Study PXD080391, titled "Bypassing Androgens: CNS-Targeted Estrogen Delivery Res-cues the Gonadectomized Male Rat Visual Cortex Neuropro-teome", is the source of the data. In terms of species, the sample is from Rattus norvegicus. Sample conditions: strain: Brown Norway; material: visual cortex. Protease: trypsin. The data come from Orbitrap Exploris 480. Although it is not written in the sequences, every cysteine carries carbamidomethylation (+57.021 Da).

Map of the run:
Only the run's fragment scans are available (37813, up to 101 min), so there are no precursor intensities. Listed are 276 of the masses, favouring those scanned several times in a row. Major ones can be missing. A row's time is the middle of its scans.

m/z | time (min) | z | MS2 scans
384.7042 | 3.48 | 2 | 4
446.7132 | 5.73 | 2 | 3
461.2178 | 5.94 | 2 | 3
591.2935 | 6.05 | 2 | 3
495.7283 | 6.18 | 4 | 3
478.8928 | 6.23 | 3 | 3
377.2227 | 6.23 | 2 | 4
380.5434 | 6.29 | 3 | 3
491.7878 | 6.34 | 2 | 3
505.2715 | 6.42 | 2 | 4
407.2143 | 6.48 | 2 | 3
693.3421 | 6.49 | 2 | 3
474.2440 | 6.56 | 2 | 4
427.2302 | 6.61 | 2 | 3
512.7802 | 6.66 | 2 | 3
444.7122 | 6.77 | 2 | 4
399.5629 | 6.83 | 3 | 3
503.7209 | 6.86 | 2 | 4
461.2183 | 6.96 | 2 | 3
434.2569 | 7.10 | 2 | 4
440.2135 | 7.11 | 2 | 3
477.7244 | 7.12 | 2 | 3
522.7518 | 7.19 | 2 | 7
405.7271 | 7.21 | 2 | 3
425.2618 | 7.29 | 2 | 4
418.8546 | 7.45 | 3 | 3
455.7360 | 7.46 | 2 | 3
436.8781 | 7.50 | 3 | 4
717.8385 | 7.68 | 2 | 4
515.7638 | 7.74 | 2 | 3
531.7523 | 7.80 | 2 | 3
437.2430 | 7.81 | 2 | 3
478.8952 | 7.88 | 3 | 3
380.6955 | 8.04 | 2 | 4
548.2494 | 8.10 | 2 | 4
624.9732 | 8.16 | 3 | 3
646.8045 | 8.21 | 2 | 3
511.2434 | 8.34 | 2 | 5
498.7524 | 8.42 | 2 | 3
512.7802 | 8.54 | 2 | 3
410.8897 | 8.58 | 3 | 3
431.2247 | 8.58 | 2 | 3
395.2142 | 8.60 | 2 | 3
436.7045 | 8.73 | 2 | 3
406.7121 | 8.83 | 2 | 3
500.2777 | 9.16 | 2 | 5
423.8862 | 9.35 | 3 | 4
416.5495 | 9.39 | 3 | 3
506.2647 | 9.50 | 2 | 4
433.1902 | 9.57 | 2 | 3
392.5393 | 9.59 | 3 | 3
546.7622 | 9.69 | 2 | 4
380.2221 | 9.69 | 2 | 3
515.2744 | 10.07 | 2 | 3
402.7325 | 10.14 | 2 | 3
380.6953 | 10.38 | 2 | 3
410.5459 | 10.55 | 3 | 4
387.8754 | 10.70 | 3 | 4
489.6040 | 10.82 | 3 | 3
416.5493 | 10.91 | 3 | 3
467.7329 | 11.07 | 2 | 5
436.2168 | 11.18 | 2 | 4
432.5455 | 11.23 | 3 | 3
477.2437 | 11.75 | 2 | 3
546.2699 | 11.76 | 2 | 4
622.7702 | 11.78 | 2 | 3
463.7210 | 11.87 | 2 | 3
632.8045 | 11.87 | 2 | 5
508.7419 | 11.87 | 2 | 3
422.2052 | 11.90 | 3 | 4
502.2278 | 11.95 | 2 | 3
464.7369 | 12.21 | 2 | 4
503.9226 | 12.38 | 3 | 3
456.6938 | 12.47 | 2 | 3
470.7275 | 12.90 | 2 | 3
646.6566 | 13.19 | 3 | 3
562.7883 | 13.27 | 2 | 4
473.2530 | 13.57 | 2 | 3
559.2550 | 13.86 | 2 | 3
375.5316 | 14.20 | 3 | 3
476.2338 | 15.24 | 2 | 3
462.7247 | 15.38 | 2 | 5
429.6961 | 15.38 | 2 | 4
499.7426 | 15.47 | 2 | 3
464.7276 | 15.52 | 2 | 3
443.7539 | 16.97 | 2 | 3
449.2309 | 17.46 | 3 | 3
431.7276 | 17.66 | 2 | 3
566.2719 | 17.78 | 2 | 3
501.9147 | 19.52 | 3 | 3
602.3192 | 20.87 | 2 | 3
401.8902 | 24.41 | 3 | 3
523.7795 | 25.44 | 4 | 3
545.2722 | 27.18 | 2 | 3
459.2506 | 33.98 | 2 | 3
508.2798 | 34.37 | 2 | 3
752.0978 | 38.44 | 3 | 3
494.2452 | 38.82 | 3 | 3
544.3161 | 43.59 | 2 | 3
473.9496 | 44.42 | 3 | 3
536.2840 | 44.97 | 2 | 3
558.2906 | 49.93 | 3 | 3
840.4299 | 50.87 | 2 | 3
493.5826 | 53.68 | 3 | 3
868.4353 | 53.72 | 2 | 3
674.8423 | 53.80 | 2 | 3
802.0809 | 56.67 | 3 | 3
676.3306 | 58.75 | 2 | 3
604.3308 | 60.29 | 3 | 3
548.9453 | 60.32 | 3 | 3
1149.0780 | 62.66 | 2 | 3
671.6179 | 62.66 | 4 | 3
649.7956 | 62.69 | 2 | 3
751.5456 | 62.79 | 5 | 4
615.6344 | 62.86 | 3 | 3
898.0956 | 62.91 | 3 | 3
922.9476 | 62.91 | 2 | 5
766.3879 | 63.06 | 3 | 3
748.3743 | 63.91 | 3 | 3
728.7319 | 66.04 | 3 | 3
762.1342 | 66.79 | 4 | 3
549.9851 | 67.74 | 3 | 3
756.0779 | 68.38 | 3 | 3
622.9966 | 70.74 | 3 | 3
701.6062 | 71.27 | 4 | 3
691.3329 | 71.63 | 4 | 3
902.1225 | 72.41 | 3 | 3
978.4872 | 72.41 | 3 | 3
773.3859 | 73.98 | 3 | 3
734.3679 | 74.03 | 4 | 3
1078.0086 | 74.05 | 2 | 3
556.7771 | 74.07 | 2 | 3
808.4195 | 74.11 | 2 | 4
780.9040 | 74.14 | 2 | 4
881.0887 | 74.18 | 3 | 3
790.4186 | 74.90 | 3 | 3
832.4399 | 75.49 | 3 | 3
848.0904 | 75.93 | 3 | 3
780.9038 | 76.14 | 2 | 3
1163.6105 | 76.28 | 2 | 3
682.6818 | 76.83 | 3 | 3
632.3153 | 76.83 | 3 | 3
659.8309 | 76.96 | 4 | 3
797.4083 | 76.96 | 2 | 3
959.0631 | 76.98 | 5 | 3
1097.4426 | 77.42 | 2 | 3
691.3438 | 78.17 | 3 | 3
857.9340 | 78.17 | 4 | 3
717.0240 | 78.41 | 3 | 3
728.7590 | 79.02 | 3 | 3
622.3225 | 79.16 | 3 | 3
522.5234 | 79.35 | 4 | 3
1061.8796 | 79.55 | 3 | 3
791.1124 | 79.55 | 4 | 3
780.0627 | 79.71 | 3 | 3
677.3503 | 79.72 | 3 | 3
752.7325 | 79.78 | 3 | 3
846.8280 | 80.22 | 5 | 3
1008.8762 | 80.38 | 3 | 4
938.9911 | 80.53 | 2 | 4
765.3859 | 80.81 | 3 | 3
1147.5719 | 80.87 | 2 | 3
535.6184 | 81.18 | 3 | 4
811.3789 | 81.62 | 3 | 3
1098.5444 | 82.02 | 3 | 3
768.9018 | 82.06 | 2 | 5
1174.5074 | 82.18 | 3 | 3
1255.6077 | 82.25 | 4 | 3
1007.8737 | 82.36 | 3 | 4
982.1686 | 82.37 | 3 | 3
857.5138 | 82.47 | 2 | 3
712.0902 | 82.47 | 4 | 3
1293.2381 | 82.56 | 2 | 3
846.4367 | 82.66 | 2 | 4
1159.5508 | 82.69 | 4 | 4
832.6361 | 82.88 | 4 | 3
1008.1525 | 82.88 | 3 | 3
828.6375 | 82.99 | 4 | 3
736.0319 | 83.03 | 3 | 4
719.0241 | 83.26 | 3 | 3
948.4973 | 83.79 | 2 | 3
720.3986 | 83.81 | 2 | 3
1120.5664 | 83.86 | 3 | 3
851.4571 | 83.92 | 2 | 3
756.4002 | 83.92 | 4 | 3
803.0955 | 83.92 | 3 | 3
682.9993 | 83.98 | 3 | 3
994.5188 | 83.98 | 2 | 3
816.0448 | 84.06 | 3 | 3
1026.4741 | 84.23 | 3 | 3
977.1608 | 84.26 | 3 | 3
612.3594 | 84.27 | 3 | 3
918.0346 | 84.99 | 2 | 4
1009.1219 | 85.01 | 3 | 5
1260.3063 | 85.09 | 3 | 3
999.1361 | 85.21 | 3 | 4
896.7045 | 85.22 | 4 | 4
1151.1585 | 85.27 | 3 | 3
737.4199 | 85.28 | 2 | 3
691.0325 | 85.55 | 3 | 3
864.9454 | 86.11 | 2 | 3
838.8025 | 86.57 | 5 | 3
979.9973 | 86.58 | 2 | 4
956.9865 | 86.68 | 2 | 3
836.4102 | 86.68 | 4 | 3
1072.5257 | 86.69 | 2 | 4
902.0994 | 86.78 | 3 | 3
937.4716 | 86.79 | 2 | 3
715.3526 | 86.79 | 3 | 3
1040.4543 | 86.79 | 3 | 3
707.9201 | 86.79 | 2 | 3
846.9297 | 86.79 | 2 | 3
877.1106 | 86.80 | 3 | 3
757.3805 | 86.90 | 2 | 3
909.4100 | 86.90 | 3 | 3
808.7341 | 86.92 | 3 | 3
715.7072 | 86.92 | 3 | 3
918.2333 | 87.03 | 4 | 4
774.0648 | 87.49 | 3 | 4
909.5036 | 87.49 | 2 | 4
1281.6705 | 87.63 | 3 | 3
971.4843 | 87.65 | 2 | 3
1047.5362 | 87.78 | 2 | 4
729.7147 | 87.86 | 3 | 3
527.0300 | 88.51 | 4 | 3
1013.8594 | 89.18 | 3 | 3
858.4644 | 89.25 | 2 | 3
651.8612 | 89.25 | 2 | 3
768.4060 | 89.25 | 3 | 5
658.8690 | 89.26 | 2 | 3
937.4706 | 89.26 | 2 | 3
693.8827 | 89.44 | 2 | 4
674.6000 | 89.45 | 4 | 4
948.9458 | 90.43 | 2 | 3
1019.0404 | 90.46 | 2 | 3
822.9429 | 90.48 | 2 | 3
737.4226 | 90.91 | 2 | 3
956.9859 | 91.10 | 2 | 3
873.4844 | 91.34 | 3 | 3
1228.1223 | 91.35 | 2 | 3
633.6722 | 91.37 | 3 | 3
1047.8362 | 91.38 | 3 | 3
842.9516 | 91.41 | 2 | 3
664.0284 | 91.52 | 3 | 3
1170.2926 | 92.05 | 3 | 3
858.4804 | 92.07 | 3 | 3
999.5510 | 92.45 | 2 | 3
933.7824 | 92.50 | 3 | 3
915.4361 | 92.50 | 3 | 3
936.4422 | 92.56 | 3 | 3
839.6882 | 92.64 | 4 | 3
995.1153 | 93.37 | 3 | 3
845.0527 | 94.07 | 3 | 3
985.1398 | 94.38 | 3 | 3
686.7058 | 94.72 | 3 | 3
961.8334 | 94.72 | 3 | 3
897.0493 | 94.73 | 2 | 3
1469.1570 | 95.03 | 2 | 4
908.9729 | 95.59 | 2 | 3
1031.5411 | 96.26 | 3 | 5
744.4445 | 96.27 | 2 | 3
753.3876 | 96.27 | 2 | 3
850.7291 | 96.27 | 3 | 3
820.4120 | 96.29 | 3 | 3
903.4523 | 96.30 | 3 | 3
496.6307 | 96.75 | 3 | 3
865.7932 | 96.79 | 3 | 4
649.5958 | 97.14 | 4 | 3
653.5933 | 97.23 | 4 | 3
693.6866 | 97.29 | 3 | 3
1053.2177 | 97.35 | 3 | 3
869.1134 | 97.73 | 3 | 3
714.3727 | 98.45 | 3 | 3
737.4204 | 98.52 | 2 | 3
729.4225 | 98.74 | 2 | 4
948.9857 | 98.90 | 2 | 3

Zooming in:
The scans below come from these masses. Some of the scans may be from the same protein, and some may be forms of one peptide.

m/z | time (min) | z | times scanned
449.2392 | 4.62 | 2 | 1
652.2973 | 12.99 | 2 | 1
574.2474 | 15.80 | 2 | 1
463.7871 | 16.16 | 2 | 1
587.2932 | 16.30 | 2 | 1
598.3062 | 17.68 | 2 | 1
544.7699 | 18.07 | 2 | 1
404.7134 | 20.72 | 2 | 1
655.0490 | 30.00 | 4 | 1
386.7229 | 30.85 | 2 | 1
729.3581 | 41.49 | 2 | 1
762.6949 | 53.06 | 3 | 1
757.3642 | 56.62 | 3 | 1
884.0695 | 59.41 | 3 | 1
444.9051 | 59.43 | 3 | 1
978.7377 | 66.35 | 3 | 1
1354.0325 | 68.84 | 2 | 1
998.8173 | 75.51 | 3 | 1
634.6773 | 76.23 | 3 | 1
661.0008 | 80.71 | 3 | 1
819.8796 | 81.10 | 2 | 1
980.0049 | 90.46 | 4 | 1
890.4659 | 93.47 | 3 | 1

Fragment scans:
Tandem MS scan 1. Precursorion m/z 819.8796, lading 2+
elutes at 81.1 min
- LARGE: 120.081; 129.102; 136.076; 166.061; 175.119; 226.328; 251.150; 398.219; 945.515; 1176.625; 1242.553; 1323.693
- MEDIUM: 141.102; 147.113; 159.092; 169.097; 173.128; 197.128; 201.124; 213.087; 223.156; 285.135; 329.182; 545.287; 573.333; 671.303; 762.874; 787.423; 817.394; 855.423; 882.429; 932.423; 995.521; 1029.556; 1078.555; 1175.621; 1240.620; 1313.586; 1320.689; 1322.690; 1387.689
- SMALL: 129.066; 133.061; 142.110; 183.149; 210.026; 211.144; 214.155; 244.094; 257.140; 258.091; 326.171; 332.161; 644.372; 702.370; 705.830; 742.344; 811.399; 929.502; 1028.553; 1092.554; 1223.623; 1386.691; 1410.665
Possible sequences: {"IDPAYFDDNWLNR": 0.99}
Protein: Hook microtubule-tethering protein 3 (Hook3, A0A8I6AQA0)
Fragment ions: y1 +R = 175.119, y5 = 702.370, y6 +D = 817.394, y7 +D = 932.423, y9 +YF = 1242.553, y10 +A = 1313.586, y11 2+ +P = 705.830, b3 +IDP = 326.171, a2 = 201.124, imm. F = 120.081, imm. Y = 136.076, imm. W = 159.092

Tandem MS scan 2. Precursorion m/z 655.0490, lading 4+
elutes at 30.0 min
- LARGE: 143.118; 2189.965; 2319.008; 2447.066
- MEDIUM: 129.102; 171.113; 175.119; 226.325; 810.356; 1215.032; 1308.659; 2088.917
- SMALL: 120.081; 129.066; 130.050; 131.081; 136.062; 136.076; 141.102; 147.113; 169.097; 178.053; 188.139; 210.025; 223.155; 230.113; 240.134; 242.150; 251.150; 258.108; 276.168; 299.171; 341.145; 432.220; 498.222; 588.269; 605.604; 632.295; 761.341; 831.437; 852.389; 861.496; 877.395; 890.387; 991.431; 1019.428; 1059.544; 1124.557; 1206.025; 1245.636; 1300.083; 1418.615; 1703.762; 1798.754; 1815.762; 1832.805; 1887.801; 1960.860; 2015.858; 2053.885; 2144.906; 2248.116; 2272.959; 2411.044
Possible sequences: {"GLQETQQERENEREEEAEQER": 0.99}
Protein: Neurosecretory protein VGF (Vgf, P20156)
Fragment ions: y1 +R = 175.119, y3 +QE = 432.220, y5 +AE = 632.295, y6 +E = 761.341, y7 +E = 890.387, y8 +E = 1019.428, y9 2+ +R = 588.269, y11 +NE = 1418.615, y13 +RE = 1703.762, y13 2+ = 852.389, y14 +E = 1832.805, y15 +Q = 1960.860, y16 +Q = 2088.917, y17 +T = 2189.965, y18 +E = 2319.008, y19 +Q = 2447.066, b2 +GL = 171.113, b3 +Q = 299.171, y14-NH3 = 1815.762, y19-H2O 2+ = 1215.032, a2 = 143.118, int. TQ = 230.113, int. LQ = 242.150, int. QE = 258.108

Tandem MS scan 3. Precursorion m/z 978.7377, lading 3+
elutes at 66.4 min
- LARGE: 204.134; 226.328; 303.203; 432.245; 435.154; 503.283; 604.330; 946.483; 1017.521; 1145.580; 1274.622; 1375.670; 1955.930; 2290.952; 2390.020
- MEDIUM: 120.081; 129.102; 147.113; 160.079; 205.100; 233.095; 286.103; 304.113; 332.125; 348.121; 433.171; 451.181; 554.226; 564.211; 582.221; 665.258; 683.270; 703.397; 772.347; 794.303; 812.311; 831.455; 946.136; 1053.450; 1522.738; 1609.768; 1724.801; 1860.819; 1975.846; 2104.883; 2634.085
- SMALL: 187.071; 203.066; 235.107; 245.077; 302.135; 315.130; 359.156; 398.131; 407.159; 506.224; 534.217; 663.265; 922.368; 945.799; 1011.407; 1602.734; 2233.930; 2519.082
Possible sequences: {"GGGEDEVGEEDEEAAEAEAEAEEAERAR": 0.90}
Protein: Neurosecretory protein VGF (Vgf, P20156)
Fragment ions: y15 = 1602.734, y17 +EE = 1860.819, y18 +D = 1975.846, y19 +E = 2104.883, y20 +E = 2233.930, y21 +G = 2290.952, y22 +V = 2390.020, y23 +E = 2519.082, y24 +D = 2634.085, b5-H2O = 398.131, b9-H2O = 812.311
Likely also present: MTDSFTEQADQVTAEVGK (2+, m/z 978.95): y1 = 147.113, y2 = 204.134, b2 = 233.095, y3 = 303.203, b3 = 348.121, y4 = 432.245, b4 = 435.154, y5 = 503.283, b5 = 582.221, y6 = 604.330, b6 = 683.270, y7 = 703.397, y8 = 831.455, y9 = 946.483, b9 = 1011.407, y10 = 1017.521, y11 = 1145.580, y12 = 1274.622, y13 = 1375.670, y14 = 1522.738, y15 = 1609.768, y16 = 1724.801

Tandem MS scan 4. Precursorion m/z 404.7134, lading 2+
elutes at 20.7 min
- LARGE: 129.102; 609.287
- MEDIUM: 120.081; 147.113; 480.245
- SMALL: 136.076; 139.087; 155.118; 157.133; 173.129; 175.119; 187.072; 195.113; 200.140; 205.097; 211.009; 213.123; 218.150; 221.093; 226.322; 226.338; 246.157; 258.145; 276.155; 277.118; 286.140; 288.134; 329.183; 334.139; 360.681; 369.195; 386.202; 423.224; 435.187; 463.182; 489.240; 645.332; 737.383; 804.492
Possible sequences: {"AKADFEK": 0.99}
Protein: RCG62461 (rCG_62461, A6J6F6)
Fragment ions: y1 +K = 147.113, y2 +E = 276.155, y3 +F = 423.224, y5 +AD = 609.287, y6 +K = 737.383, y6 2+ = 369.195, b2 +AK = 200.140, b4 +AD = 386.202, y1-H2O = 129.102, y2-H2O = 258.145, y6-NH3 2+ = 360.681, int. ADF = 334.139, int. ADFE = 463.182, imm. F = 120.081

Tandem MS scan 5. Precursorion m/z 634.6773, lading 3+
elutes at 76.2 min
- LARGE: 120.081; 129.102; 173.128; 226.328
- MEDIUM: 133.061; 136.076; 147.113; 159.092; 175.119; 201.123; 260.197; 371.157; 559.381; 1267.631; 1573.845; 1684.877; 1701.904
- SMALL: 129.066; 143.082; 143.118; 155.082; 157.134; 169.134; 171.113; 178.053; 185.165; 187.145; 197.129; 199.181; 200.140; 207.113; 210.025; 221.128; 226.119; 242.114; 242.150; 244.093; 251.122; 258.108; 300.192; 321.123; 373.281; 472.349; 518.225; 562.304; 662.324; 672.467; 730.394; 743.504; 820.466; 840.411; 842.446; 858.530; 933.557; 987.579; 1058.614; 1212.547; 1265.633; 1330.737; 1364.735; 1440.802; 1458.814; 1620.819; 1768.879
Possible sequences: {"SLQDQGSKAEDAISVLLK": 0.99}
Protein: Hook microtubule-tethering protein 3 (Hook3, A0A8I6AQA0)
Fragment ions: y1 +K = 147.113, y2 +L = 260.197, y3 +L = 373.281, y3 2+ = 187.145, y4 +V = 472.349, y5 +S = 559.381, y6 +I = 672.467, y7 +A = 743.504, y8 +D = 858.530, y9 +E = 987.579, y10 +A = 1058.614, y14 = 1458.814, y15 +D = 1573.845, y16 +Q = 1701.904, b2 +SL = 201.123, y1-H2O = 129.102, y14-H2O = 1440.802, y16-NH3 = 1684.877, y16-H2O 2+ = 842.446, b12-H2O = 1212.547, a2 = 173.128, int. KA = 200.140, int. LQ = 242.150, int. QD = 244.093, int. ISV = 300.192

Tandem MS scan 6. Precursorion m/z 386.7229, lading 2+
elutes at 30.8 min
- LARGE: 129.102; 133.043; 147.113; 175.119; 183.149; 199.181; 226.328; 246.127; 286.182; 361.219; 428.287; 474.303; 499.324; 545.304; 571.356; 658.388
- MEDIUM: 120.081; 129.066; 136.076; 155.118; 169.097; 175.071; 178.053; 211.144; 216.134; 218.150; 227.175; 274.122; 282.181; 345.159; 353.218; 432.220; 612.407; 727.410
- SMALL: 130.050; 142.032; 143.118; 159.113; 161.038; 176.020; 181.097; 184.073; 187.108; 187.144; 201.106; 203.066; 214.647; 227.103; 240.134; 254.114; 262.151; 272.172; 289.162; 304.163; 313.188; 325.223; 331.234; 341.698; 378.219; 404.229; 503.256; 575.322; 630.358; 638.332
Possible sequences: {"NSPLVSR": 0.80, "something else": 0.20}
Protein: Malate dehydrogenase, mitochondrial (Mdh2, P04636), if the peptide is right
Fragment ions: y1 +R = 175.119, y2 +S = 262.151, y3 +V = 361.219, y4 +L = 474.303, y5 +P = 571.356, y5 2+ = 286.182, y6 +S = 658.388, b2-H2O = 184.073
Likely also present: CLAALPK (2+, m/z 386.72): y1 = 147.113, b2 = 274.122, b3 = 345.159, y4 = 428.287, y5 = 499.324, y6 = 612.407

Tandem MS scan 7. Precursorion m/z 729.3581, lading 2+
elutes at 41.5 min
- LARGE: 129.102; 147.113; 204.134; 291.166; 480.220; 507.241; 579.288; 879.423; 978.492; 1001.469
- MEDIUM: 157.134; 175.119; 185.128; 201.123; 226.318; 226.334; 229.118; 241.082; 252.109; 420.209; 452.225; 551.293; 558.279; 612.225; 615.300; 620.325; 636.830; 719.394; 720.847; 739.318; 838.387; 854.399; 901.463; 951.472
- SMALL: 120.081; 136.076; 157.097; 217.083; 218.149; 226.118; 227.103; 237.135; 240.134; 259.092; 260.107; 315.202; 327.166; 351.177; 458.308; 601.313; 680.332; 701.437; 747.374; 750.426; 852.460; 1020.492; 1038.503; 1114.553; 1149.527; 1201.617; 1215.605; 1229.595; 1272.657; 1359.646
Possible sequences: {"DLNHVCVISESGK": 0.99}
Protein: Hypoxanthine-guanine phosphoribosyltransferase (Hprt1, P27605)
Fragment ions: y1 +K = 147.113, y2 +G = 204.134, y3 +S = 291.166, y4 +E = 420.209, y5 +S = 507.241, y6 +I = 620.325, y7 +V = 719.394, y8 +C = 879.423, y9 +V = 978.492, y10 2+ +H = 558.279, y11 +N = 1229.595, y11 2+ = 615.300, b2 +DL = 229.118, b4 +NH = 480.220, b5 +V = 579.288, b6 +C = 739.318, b7 +V = 838.387, b8 +I = 951.472, b9 +S = 1038.503, y1-H2O = 129.102, b9-H2O = 1020.492, b10-H2O = 1149.527, a2 = 201.123, a4 = 452.225, a5 = 551.293, precursor-NH3 2+ = 720.847, int. SE = 217.083, int. HV = 237.135, int. NH = 252.109, int. VC = 260.107, int. NHV = 351.177

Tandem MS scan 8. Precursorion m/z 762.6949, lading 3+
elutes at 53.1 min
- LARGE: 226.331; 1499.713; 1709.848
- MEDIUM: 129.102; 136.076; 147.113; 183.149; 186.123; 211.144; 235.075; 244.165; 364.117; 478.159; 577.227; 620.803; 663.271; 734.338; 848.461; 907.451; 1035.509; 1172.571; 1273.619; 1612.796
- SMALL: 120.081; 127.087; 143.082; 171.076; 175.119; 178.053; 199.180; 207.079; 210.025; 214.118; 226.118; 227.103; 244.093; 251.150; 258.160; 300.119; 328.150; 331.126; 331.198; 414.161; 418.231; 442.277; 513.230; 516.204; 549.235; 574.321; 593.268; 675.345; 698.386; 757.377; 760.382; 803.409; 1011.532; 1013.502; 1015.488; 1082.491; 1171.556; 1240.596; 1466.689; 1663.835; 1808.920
Possible sequences: {"M(+15.99)SENVPLPETHQFGEGVSSPK": 0.99}
Protein: Neurosecretory protein VGF (Vgf, P20156)
Fragment ions: y1 +K = 147.113, y2 +P = 244.165, y3 +S = 331.198, y4 +S = 418.231, y6 +GV = 574.321, y8 +GE = 760.382, y9 +F = 907.451, y10 +Q = 1035.509, y11 +H = 1172.571, y12 +T = 1273.619, y14 +PE = 1499.713, y15 +L = 1612.796, y16 +P = 1709.848, y17 +V = 1808.920, b2 +M(+15.99)S = 235.075, b3 +E = 364.117, b4 +N = 478.159, b5 +V = 577.227, y1-H2O = 129.102, b2-CH4SO = 171.076, b3-CH4SO = 300.119, b4-CH4SO = 414.161, b5-CH4SO = 513.230, a2 = 207.079, a5 = 549.235, int. PL-CO = 183.149, int. NV-CO = 186.123, int. PL = 211.144, int. NV = 214.118, int. PE = 227.103, int. EN = 244.093, int. PET = 328.150, int. SEN = 331.126, int. PETHQ = 593.268, int. PLPETH = 675.345, imm. F = 120.081
Likely also present: LLQCYPPPDPAVR (2+, m/z 763.40): y1 = 175.119, y4 = 442.277, y8 = 848.461, y9 = 1011.532, y10 = 1171.556

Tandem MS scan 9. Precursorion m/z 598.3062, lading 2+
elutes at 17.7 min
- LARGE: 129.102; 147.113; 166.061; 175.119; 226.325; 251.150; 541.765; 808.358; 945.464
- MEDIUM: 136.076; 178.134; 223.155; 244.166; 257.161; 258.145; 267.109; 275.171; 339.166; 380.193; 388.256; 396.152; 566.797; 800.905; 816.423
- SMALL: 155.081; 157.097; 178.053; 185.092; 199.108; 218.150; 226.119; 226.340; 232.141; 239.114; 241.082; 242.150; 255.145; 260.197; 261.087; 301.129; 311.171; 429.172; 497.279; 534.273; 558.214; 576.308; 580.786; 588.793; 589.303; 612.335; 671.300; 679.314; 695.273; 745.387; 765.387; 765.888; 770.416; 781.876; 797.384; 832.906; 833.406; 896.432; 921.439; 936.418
Possible sequences: {"LHEANNELQK": 0.99}
Protein: Hook microtubule-tethering protein 3 (Hook3, A0A8I6AQA0)
Fragment ions: y1 +K = 147.113, y2 +Q = 275.171, y3 +L = 388.256, y6 +NNE = 745.387, y7 +A = 816.423, y8 +E = 945.464, y9 2+ +H = 541.765, b2 +LH = 251.150, b3 +E = 380.193, b6 +ANN = 679.314, b7 +E = 808.358, b8 +L = 921.439, y1-H2O = 129.102, y2-H2O = 257.161, y2-NH3 = 258.145, a2 = 223.155, precursor-H2O 2+ = 589.303, int. HE-CO = 239.114, int. LQ = 242.150, int. HE = 267.109, int. EANN = 429.172

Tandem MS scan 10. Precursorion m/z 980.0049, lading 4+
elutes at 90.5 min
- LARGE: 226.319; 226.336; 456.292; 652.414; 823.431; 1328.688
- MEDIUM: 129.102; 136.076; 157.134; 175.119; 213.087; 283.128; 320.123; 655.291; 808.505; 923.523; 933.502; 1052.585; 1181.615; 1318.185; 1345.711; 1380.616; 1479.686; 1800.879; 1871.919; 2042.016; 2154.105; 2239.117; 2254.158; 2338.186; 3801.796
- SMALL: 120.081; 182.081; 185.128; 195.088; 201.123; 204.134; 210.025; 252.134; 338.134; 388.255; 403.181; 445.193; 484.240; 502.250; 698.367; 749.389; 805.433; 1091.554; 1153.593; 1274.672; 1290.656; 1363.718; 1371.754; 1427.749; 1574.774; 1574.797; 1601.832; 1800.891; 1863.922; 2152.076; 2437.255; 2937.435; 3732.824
Possible sequences: {"ALPDFTGVQTHDPNAVVIGLAPEHFHYQLLNEAFR": 0.90}
Protein: Haloacid dehalogenase-like hydrolase domain-containing protein 2 (Hdhd2, Q6AYR6)
Fragment ions: y1 +R = 175.119, y6 = 749.389, y9 +YQL = 1153.593, y10 +H = 1290.656, y12 +HF = 1574.797, y14 +PE = 1800.879, y15 +A = 1871.919, y17 +GL = 2042.016, y19 +VI = 2254.158, y23 2+ = 1318.185, y29 3+ = 1091.554, y33 = 3732.824, b2 +AL = 185.128, a2 = 157.134, imm. F = 120.081, imm. Y = 136.076
Likely also present: HKSEVEIPATVTAFVFEEDGVPVPALR (3+, m/z 979.86): y4 = 456.292, y6 = 652.414, y8 = 808.505, b7 = 823.431, y9 = 923.523, y11 = 1181.615, y12 = 1328.688, b13 = 1363.718, y13 = 1427.749

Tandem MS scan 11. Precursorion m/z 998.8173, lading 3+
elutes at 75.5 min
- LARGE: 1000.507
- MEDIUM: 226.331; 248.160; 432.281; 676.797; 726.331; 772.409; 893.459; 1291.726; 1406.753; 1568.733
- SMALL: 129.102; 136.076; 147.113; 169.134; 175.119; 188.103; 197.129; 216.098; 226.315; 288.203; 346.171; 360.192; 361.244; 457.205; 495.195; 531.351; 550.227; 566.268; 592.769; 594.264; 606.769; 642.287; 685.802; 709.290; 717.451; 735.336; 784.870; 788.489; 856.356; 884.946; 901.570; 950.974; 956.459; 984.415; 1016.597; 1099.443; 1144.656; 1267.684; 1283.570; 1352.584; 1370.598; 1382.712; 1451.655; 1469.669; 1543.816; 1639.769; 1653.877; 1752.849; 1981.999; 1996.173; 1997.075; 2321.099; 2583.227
Possible sequences: unidentified

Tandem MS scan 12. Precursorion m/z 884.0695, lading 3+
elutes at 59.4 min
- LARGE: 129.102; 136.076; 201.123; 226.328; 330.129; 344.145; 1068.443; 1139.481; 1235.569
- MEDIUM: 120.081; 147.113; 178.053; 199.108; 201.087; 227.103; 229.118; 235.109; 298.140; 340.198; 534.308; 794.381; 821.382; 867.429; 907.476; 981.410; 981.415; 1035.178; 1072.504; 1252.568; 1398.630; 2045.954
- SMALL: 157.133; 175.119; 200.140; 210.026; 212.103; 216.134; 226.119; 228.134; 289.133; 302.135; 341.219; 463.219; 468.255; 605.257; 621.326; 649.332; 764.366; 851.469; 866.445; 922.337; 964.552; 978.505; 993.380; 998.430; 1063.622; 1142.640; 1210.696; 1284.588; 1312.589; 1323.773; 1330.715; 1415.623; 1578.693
Possible sequences: {"DLDFNPNKQYYLASCGDDCKVK": 0.99}
Protein: EARP and GARP complex-interacting protein 1 (Eipr1, Q5PPK9)
Fragment ions: y1 +K = 147.113, y4 +CKV = 534.308, y5 +D = 649.332, y6 +D = 764.366, y7 +G = 821.382, y8 +C = 981.410, y9 +S = 1068.443, y10 +A = 1139.481, y11 +L = 1252.568, y12 +Y = 1415.623, y13 +Y = 1578.693, y17 = 2045.954, b2 +DL = 229.118, b3 +D = 344.145, b5 +FN = 605.257, b9 = 1072.504, b10 +Y = 1235.569, b11 +Y = 1398.630, y1-H2O = 129.102, a2 = 201.123, int. NP = 212.103, int. CK = 289.133, int. PNK = 340.198, int. PNKQ = 468.255, int. PNKQYY = 794.381, imm. F = 120.081, imm. Y = 136.076

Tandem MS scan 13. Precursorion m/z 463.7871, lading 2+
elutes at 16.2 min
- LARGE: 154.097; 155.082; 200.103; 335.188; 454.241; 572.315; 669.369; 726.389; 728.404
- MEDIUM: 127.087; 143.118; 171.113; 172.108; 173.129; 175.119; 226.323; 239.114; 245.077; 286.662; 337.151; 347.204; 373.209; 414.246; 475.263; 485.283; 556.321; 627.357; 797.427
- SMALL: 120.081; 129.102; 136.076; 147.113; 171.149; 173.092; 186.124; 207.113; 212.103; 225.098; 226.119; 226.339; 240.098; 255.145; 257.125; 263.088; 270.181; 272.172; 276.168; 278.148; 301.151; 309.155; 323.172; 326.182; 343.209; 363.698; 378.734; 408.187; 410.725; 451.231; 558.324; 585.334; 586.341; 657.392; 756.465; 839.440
Possible sequences: {"AVVVGKPEK": 0.90}
Protein: Haloacid dehalogenase-like hydrolase domain-containing protein 2 (Hdhd2, Q6AYR6)
Fragment ions: y1 +K = 147.113, y3 +PE = 373.209, y5 +GK = 558.324, y6 +V = 657.392, y7 +V = 756.465, y7 2+ = 378.734, b2 +AV = 171.113, b3 +V = 270.181, y1-H2O = 129.102, a2 = 143.118
Likely also present: QAGPPQATR (2+, m/z 463.25): y1 = 175.119, b2 = 200.103, b3 = 257.125, y2 = 276.168, y3 = 347.204, b5 = 451.231, y4 = 475.263, y5 = 572.315, y6 = 669.369, y7 = 726.389, y8 = 797.427

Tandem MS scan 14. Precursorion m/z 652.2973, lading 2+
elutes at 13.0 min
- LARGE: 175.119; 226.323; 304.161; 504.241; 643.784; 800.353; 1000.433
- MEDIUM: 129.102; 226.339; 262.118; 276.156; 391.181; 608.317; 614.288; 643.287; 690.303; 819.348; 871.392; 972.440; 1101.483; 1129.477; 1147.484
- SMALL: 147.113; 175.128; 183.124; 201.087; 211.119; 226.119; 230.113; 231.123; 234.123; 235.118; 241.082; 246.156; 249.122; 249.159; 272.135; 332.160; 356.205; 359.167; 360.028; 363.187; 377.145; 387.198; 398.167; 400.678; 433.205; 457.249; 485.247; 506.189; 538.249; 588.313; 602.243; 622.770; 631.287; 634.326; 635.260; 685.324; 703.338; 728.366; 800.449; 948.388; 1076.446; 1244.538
Possible sequences: {"RAQEEADAEER": 0.99}
Protein: Neurosecretory protein VGF (Vgf, P20156)
Fragment ions: y1 +R = 175.119, y2 +E = 304.161, y3 +E = 433.205, y4 +A = 504.241, y6 +AD = 690.303, y7 +E = 819.348, y8 +E = 948.388, y9 +Q = 1076.446, y10 +A = 1147.484, b3 +RAQ = 356.205, b4 +E = 485.247, b5 +E = 614.288, b6 +A = 685.324, b7 +D = 800.353, b7 2+ = 400.678, b8 +A = 871.392, b9 +E = 1000.433, b10 +E = 1129.477, y5-NH3 = 602.243, b2-NH3 = 211.119, a4 = 457.249, a9 = 972.440, a10 = 1101.483, precursor-H2O 2+ = 643.287, precursor-NH3 2+ = 643.784, int. EA = 201.087

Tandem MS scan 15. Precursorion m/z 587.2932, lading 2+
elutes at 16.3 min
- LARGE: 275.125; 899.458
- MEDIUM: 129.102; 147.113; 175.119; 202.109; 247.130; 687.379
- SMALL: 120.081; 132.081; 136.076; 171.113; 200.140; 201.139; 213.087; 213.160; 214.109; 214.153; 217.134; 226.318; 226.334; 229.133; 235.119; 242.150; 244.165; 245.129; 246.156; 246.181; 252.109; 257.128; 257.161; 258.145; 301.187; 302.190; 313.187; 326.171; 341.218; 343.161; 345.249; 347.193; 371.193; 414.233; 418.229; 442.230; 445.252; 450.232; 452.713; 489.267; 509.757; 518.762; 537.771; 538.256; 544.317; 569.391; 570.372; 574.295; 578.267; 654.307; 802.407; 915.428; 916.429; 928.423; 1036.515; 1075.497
Possible sequences: {"HHPDLEAQAR": 0.99}
Protein: Neurosecretory protein VGF (Vgf, P20156)
Fragment ions: y1 +R = 175.119, y2 +A = 246.156, y4 +AQ = 445.252, y5 +E = 574.295, y6 +L = 687.379, y7 +D = 802.407, y8 +P = 899.458, y8 2+ = 450.232, y9 +H = 1036.515, y9 2+ = 518.762, b2 +HH = 275.125, b8 = 928.423, y9-H2O 2+ = 509.757, a2 = 247.130, int. PD = 213.087, int. HP = 235.119, int. PDL = 326.171, int. LEAQ = 442.230, int. PDLEAQ = 654.307

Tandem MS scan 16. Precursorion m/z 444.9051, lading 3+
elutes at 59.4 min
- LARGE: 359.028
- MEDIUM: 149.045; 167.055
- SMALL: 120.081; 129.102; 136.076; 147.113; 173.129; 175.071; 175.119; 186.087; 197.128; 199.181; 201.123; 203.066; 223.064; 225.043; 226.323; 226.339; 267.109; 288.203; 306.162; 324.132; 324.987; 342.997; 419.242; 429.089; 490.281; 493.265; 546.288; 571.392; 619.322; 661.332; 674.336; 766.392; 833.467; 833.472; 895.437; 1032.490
Possible sequences: {"DSLKETIEELR": 0.90}
Protein: Hook microtubule-tethering protein 3 (Hook3, A0A8I6AQA0)
Fragment ions: y1 +R = 175.119, y2 +L = 288.203, y4 +EE = 546.288, b2 +DS = 203.066, b6 = 674.336, a2 = 175.071
Likely also present: LGEHEFEALMR (3+, m/z 444.55): y2 = 306.162, y3 = 419.242, y4 = 490.281, y5 = 619.322, y6 = 766.392, y7 = 895.437, y8 = 1032.490

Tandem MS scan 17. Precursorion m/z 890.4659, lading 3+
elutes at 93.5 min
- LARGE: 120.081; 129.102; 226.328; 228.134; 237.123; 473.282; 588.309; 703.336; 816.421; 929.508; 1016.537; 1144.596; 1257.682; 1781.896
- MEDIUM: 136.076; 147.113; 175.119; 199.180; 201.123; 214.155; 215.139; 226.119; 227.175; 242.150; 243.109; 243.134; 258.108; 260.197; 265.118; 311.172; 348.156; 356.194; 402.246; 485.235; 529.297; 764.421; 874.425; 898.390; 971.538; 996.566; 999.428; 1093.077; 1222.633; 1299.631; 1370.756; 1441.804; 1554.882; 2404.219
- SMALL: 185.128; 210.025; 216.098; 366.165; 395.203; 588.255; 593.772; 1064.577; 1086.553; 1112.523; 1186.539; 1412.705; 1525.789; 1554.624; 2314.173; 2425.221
Possible sequences: {"INQEGSDNEKIALLQSLLDDANLR": 0.99}
Protein: Hook microtubule-tethering protein 3 (Hook3, A0A8I6AQA0)
Fragment ions: y1 +R = 175.119, y3 +NL = 402.246, y4 +A = 473.282, y5 +D = 588.309, y6 +D = 703.336, y7 +L = 816.421, y8 +L = 929.508, y9 +S = 1016.537, y10 +Q = 1144.596, y11 +L = 1257.682, y12 +L = 1370.756, y13 +A = 1441.804, y14 +I = 1554.882, y19 2+ = 1064.577, y20 2+ +G = 1093.077, y21 +E = 2314.173, b2 +IN = 228.134, b3 +Q = 356.194, b4 +E = 485.235, b12 = 1299.631, b13 +L = 1412.705, b14 +L = 1525.789, y22-NH3 = 2425.221, int. IA = 185.128, int. LL-CO = 199.180, int. LQ-CO = 214.155, int. QS = 216.098, int. LL = 227.175, int. LQ = 242.150, int. NQ = 243.109, int. QE = 258.108
Likely also present: LSEEEILENQDLFLTSEATDYGR (3+, m/z 891.42): b2 = 201.123, y3 = 395.203, b5 = 588.255, y8 = 898.390, y10 = 1112.523

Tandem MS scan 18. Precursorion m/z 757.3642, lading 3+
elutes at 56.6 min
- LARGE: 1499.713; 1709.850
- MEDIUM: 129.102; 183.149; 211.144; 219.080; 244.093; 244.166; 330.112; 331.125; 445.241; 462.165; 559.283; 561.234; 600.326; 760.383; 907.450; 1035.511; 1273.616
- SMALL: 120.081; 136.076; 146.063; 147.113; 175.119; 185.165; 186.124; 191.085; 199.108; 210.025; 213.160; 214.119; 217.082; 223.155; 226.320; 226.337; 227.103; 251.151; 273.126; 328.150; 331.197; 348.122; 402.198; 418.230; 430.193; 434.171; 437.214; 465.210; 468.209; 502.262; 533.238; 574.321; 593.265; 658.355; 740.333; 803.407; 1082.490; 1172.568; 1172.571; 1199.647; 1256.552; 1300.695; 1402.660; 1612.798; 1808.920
Against scan 8, this peptide measures about 15.99 Da lighter. The peaks in common include that scan's y9, y10, y11, y12, y14, y15, y16 and y17. Shifted by that mass: that scan's b2 to 219.080, b3 to 348.122, b4 to 462.165, b5 to 561.234.
Possible sequences: {"MSENVPLPETHQFGEGVSSPK": 0.99}
Protein: Neurosecretory protein VGF (Vgf, P20156)
Fragment ions: y1 +K = 147.113, y2 +P = 244.166, y3 +S = 331.197, y4 +S = 418.230, y6 +GV = 574.321, y8 +GE = 760.383, y9 +F = 907.450, y10 +Q = 1035.511, y11 +H = 1172.571, y12 +T = 1273.616, y13 +E = 1402.660, y14 +P = 1499.713, y15 +L = 1612.798, y16 +P = 1709.850, y17 +V = 1808.920, b2 +MS = 219.080, b3 +E = 348.122, b4 +N = 462.165, b5 +V = 561.234, y1-H2O = 129.102, b3-H2O = 330.112, a2 = 191.085, a4 = 434.171, a5 = 533.238, int. PL-CO = 183.149, int. NV-CO = 186.124, int. PE-CO = 199.108, int. PL = 211.144, int. NV = 214.119, int. SE = 217.082, int. PE = 227.103, int. EN = 244.093, int. PET = 328.150, int. SEN = 331.125, int. SENV = 430.193, int. PETH = 465.210, int. PETHQ = 593.265, int. PETHQF = 740.333, imm. F = 120.081

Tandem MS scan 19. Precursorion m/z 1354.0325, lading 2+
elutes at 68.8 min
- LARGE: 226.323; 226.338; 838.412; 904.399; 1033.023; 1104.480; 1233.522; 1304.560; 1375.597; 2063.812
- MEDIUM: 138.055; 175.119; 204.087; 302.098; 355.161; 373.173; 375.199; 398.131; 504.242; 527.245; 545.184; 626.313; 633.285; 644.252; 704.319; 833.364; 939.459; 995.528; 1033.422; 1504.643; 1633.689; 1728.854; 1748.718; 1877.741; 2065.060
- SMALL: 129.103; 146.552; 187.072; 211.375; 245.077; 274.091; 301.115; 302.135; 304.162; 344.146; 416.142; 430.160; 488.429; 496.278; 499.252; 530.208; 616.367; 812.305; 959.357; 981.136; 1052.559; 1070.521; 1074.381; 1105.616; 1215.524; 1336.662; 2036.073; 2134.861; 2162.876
Relative to scan 3, this peptide measures about 227.14 Da lighter. Moved by the same mass: scan 3's y15 to 1375.597 (y13 here), y17 to 1633.689 (y15 here), y18 to 1748.718 (y16 here), y19 to 1877.741 (y17 here), y21 to 2063.812 (y19 here).
Possible sequences: {"GGGEDEVGEEDEEAAEAEAEAEEAER": 0.99}
Protein: Neurosecretory protein VGF (Vgf, P20156)
Fragment ions: y1 +R = 175.119, y2 +E = 304.162, y3 +A = 375.199, y4 +E = 504.242, y5 +E = 633.285, y6 +A = 704.319, y7 +E = 833.364, y8 +A = 904.399, y10 +AE = 1104.480, y11 +E = 1233.522, y12 +A = 1304.560, y13 +A = 1375.597, y14 +E = 1504.643, y15 +E = 1633.689, y16 +D = 1748.718, y17 +E = 1877.741, y19 +GE = 2063.812, y20 +V = 2162.876, b4 = 301.115, b5 +D = 416.142, b6 +E = 545.184, b7 +V = 644.252, b10 +GEE = 959.357, b11 +D = 1074.381, y11-H2O = 1215.524, b5-H2O = 398.131, b9-H2O = 812.305, int. GE = 187.072, int. ED = 245.077, int. GED = 302.098, int. DEV = 344.146

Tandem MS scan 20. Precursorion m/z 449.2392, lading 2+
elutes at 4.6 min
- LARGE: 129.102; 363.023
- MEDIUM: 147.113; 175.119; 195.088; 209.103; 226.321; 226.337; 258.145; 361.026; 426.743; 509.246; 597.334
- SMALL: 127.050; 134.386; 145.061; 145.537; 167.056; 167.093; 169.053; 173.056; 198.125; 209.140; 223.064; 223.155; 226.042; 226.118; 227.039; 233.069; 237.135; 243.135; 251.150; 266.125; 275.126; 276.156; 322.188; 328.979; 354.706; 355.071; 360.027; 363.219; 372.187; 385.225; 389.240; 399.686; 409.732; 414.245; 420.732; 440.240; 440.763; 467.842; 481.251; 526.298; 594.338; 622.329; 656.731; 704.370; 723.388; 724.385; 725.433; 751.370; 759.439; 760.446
Possible sequences: {"GDKAHIEK": 0.90}
Fragment ions: y1 +K = 147.113, y2 +E = 276.156, y3 +I = 389.240, y4 +H = 526.298, y5 +A = 597.334, y6 +K = 725.433, y6 2+ = 363.219, y7 2+ +D = 420.732, b2 +GD = 173.056, b4 +KA = 372.187, b5 +H = 509.246, b6 +I = 622.329, b7 +E = 751.370, y1-H2O = 129.102, y2-H2O = 258.145, y6-NH3 2+ = 354.706, a2 = 145.061, a5 = 481.251, a6 = 594.338, precursor-H2O 2+ = 440.240, int. AHI = 322.188

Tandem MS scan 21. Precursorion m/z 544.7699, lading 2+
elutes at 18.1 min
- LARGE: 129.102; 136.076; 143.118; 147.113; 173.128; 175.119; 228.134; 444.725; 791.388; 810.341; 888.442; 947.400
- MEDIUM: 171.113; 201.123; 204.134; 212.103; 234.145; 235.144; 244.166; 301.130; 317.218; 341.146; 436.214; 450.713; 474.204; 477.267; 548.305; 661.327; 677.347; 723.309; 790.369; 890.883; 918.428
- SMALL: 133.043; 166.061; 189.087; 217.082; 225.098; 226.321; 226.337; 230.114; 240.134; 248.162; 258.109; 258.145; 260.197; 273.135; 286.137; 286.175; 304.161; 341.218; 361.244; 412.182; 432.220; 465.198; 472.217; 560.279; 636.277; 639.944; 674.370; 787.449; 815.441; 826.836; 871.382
Compared with scan 2, this peptide measures about 1528.64 Da lighter. Recurring here: scan 2's b2, y1 and y3. Moved by the same mass: that scan's y14 to 304.161 (y2 here), y16 to 560.279 (y4 here), y17 to 661.327 (y5 here), y18 to 790.369 (y6 here), y19 to 918.428 (y7 here).
Possible sequences: {"GLQETQQER": 0.99}
Protein: Neurosecretory protein VGF (Vgf, P20156)
Fragment ions: y1 +R = 175.119, y2 +E = 304.161, y3 +Q = 432.220, y4 +Q = 560.279, y5 +T = 661.327, y6 +E = 790.369, y7 +Q = 918.428, b2 +GL = 171.113, y7-H2O 2+ = 450.713, a2 = 143.118
Likely also present: TVPNEATQTK (2+, m/z 544.78): y1 = 147.113, b2 = 201.123, y2 = 248.162, y4 = 477.267, y5 = 548.305, y6 = 677.347, y7 = 791.388, y8 = 888.442

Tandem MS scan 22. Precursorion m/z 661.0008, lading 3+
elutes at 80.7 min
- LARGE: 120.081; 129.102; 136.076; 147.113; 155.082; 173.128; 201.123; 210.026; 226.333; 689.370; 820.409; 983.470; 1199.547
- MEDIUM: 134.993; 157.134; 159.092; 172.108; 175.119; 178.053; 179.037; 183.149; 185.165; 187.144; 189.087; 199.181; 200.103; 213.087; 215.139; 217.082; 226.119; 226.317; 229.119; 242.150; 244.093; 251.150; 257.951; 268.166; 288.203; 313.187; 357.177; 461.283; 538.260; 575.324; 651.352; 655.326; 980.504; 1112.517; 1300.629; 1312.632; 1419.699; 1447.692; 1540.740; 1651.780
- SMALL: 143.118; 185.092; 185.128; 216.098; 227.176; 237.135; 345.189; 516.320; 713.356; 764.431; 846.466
Possible sequences: {"QALQDLLSEYMNNTGRK": 0.99}
Protein: Catenin alpha-2 (Ctnna2, A0ABK0LFY4)
Fragment ions: y1 +K = 147.113, y4 +TGR = 461.283, y5 +N = 575.324, y6 +N = 689.370, y6 2+ = 345.189, y7 +M = 820.409, y8 +Y = 983.470, y9 +E = 1112.517, y10 +S = 1199.547, y11 +L = 1312.632, y12 2+ +L = 713.356, y13 +D = 1540.740, b2 +QA = 200.103, b3 +L = 313.187, y1-H2O = 129.102, y14-NH3 = 1651.780, b5-H2O = 538.260, b6-H2O = 651.352, b7-H2O = 764.431, b9-H2O = 980.504, a2 = 172.108, precursor-NH3 3+ = 655.326, int. LQD = 357.177, imm. Y = 136.076

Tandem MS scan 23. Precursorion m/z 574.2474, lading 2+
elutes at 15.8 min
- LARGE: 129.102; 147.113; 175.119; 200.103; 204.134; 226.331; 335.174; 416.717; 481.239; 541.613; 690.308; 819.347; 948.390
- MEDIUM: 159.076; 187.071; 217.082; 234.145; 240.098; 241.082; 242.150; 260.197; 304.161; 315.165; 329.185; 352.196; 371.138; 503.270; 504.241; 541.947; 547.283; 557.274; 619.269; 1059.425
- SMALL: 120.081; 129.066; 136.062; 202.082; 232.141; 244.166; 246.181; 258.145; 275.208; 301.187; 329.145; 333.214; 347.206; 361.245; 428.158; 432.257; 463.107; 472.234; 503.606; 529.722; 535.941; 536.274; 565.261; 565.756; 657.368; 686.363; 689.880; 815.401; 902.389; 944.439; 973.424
Against scan 14, the neutral mass is about 156.10 Da lighter. Shared peaks include that scan's y1, y2, y4, y6, y7 and y8. Shifted by that mass: that scan's b3 to 200.103 (b2 here), b4 to 329.145 (b3 here).
Possible sequences: {"AQEEADAEER": 0.99}
Protein: Neurosecretory protein VGF (Vgf, P20156)
Fragment ions: y1 +R = 175.119, y2 +E = 304.161, y4 +AE = 504.241, y5 +D = 619.269, y6 +A = 690.308, y7 +E = 819.347, y8 +E = 948.390, b2 +AQ = 200.103, b3 +E = 329.145, y9-NH3 = 1059.425, y9-H2O 2+ = 529.722

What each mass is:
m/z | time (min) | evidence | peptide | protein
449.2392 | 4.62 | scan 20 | GDKAHIEK | -
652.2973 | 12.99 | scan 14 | RAQEEADAEER | Vgf
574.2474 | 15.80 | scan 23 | AQEEADAEER | Vgf
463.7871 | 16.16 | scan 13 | AVVVGKPEK | Hdhd2
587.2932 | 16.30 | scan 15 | HHPDLEAQAR | Vgf
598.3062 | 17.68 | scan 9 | LHEANNELQK | Hook3
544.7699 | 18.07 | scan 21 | GLQETQQER | Vgf
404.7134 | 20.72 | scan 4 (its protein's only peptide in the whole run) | AKADFEK | RCG62461 (A6J6F6) (rests on one peptide)
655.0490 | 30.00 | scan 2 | GLQETQQERENEREEEAEQER | Vgf
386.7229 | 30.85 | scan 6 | NSPLVSR (uncertain) | Mdh2, if the peptide is right
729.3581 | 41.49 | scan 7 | DLNHVCVISESGK | Hprt1
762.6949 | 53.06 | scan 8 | M(+15.99)SENVPLPETHQFGEGVSSPK | Vgf
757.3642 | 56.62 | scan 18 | MSENVPLPETHQFGEGVSSPK | Vgf
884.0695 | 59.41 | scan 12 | DLDFNPNKQYYLASCGDDCKVK | Eipr1
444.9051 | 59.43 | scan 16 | DSLKETIEELR | Hook3
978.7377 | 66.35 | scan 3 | GGGEDEVGEEDEEAAEAEAEAEEAERAR | Vgf
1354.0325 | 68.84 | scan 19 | GGGEDEVGEEDEEAAEAEAEAEEAER | Vgf
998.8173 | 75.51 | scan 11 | unassigned | -
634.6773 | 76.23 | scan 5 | SLQDQGSKAEDAISVLLK | Hook3
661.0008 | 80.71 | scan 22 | QALQDLLSEYMNNTGRK | Ctnna2
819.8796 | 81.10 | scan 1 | IDPAYFDDNWLNR | Hook3
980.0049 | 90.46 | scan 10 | ALPDFTGVQTHDPNAVVIGLAPEHFHYQLLNEAFR | Hdhd2
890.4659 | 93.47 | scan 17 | INQEGSDNEKIALLQSLLDDANLR | Hook3

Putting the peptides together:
- Scans 1, 5, 9, 16 and 17: 5 peptides of Hook microtubule-tethering protein 3 (Hook3, A0A8I6AQA0). These scans cover residues 48-60, 418-428, 479-502, 530-547 and 557-566 of its 720 residues.
- Scans 2, 3, 8, 14, 15, 18, 19, 21 and 23: 8 peptides of Neurosecretory protein VGF (Vgf, P20156). These scans cover residues 238-258, 353-373, 375-402 and 577-597 of its 617 residues.
- Scans 10 and 13: 2 peptides of Haloacid dehalogenase-like hydrolase domain-containing protein 2 (Hdhd2, Q6AYR6). These scans cover residues 98-132 and 174-182 of its 259 residues.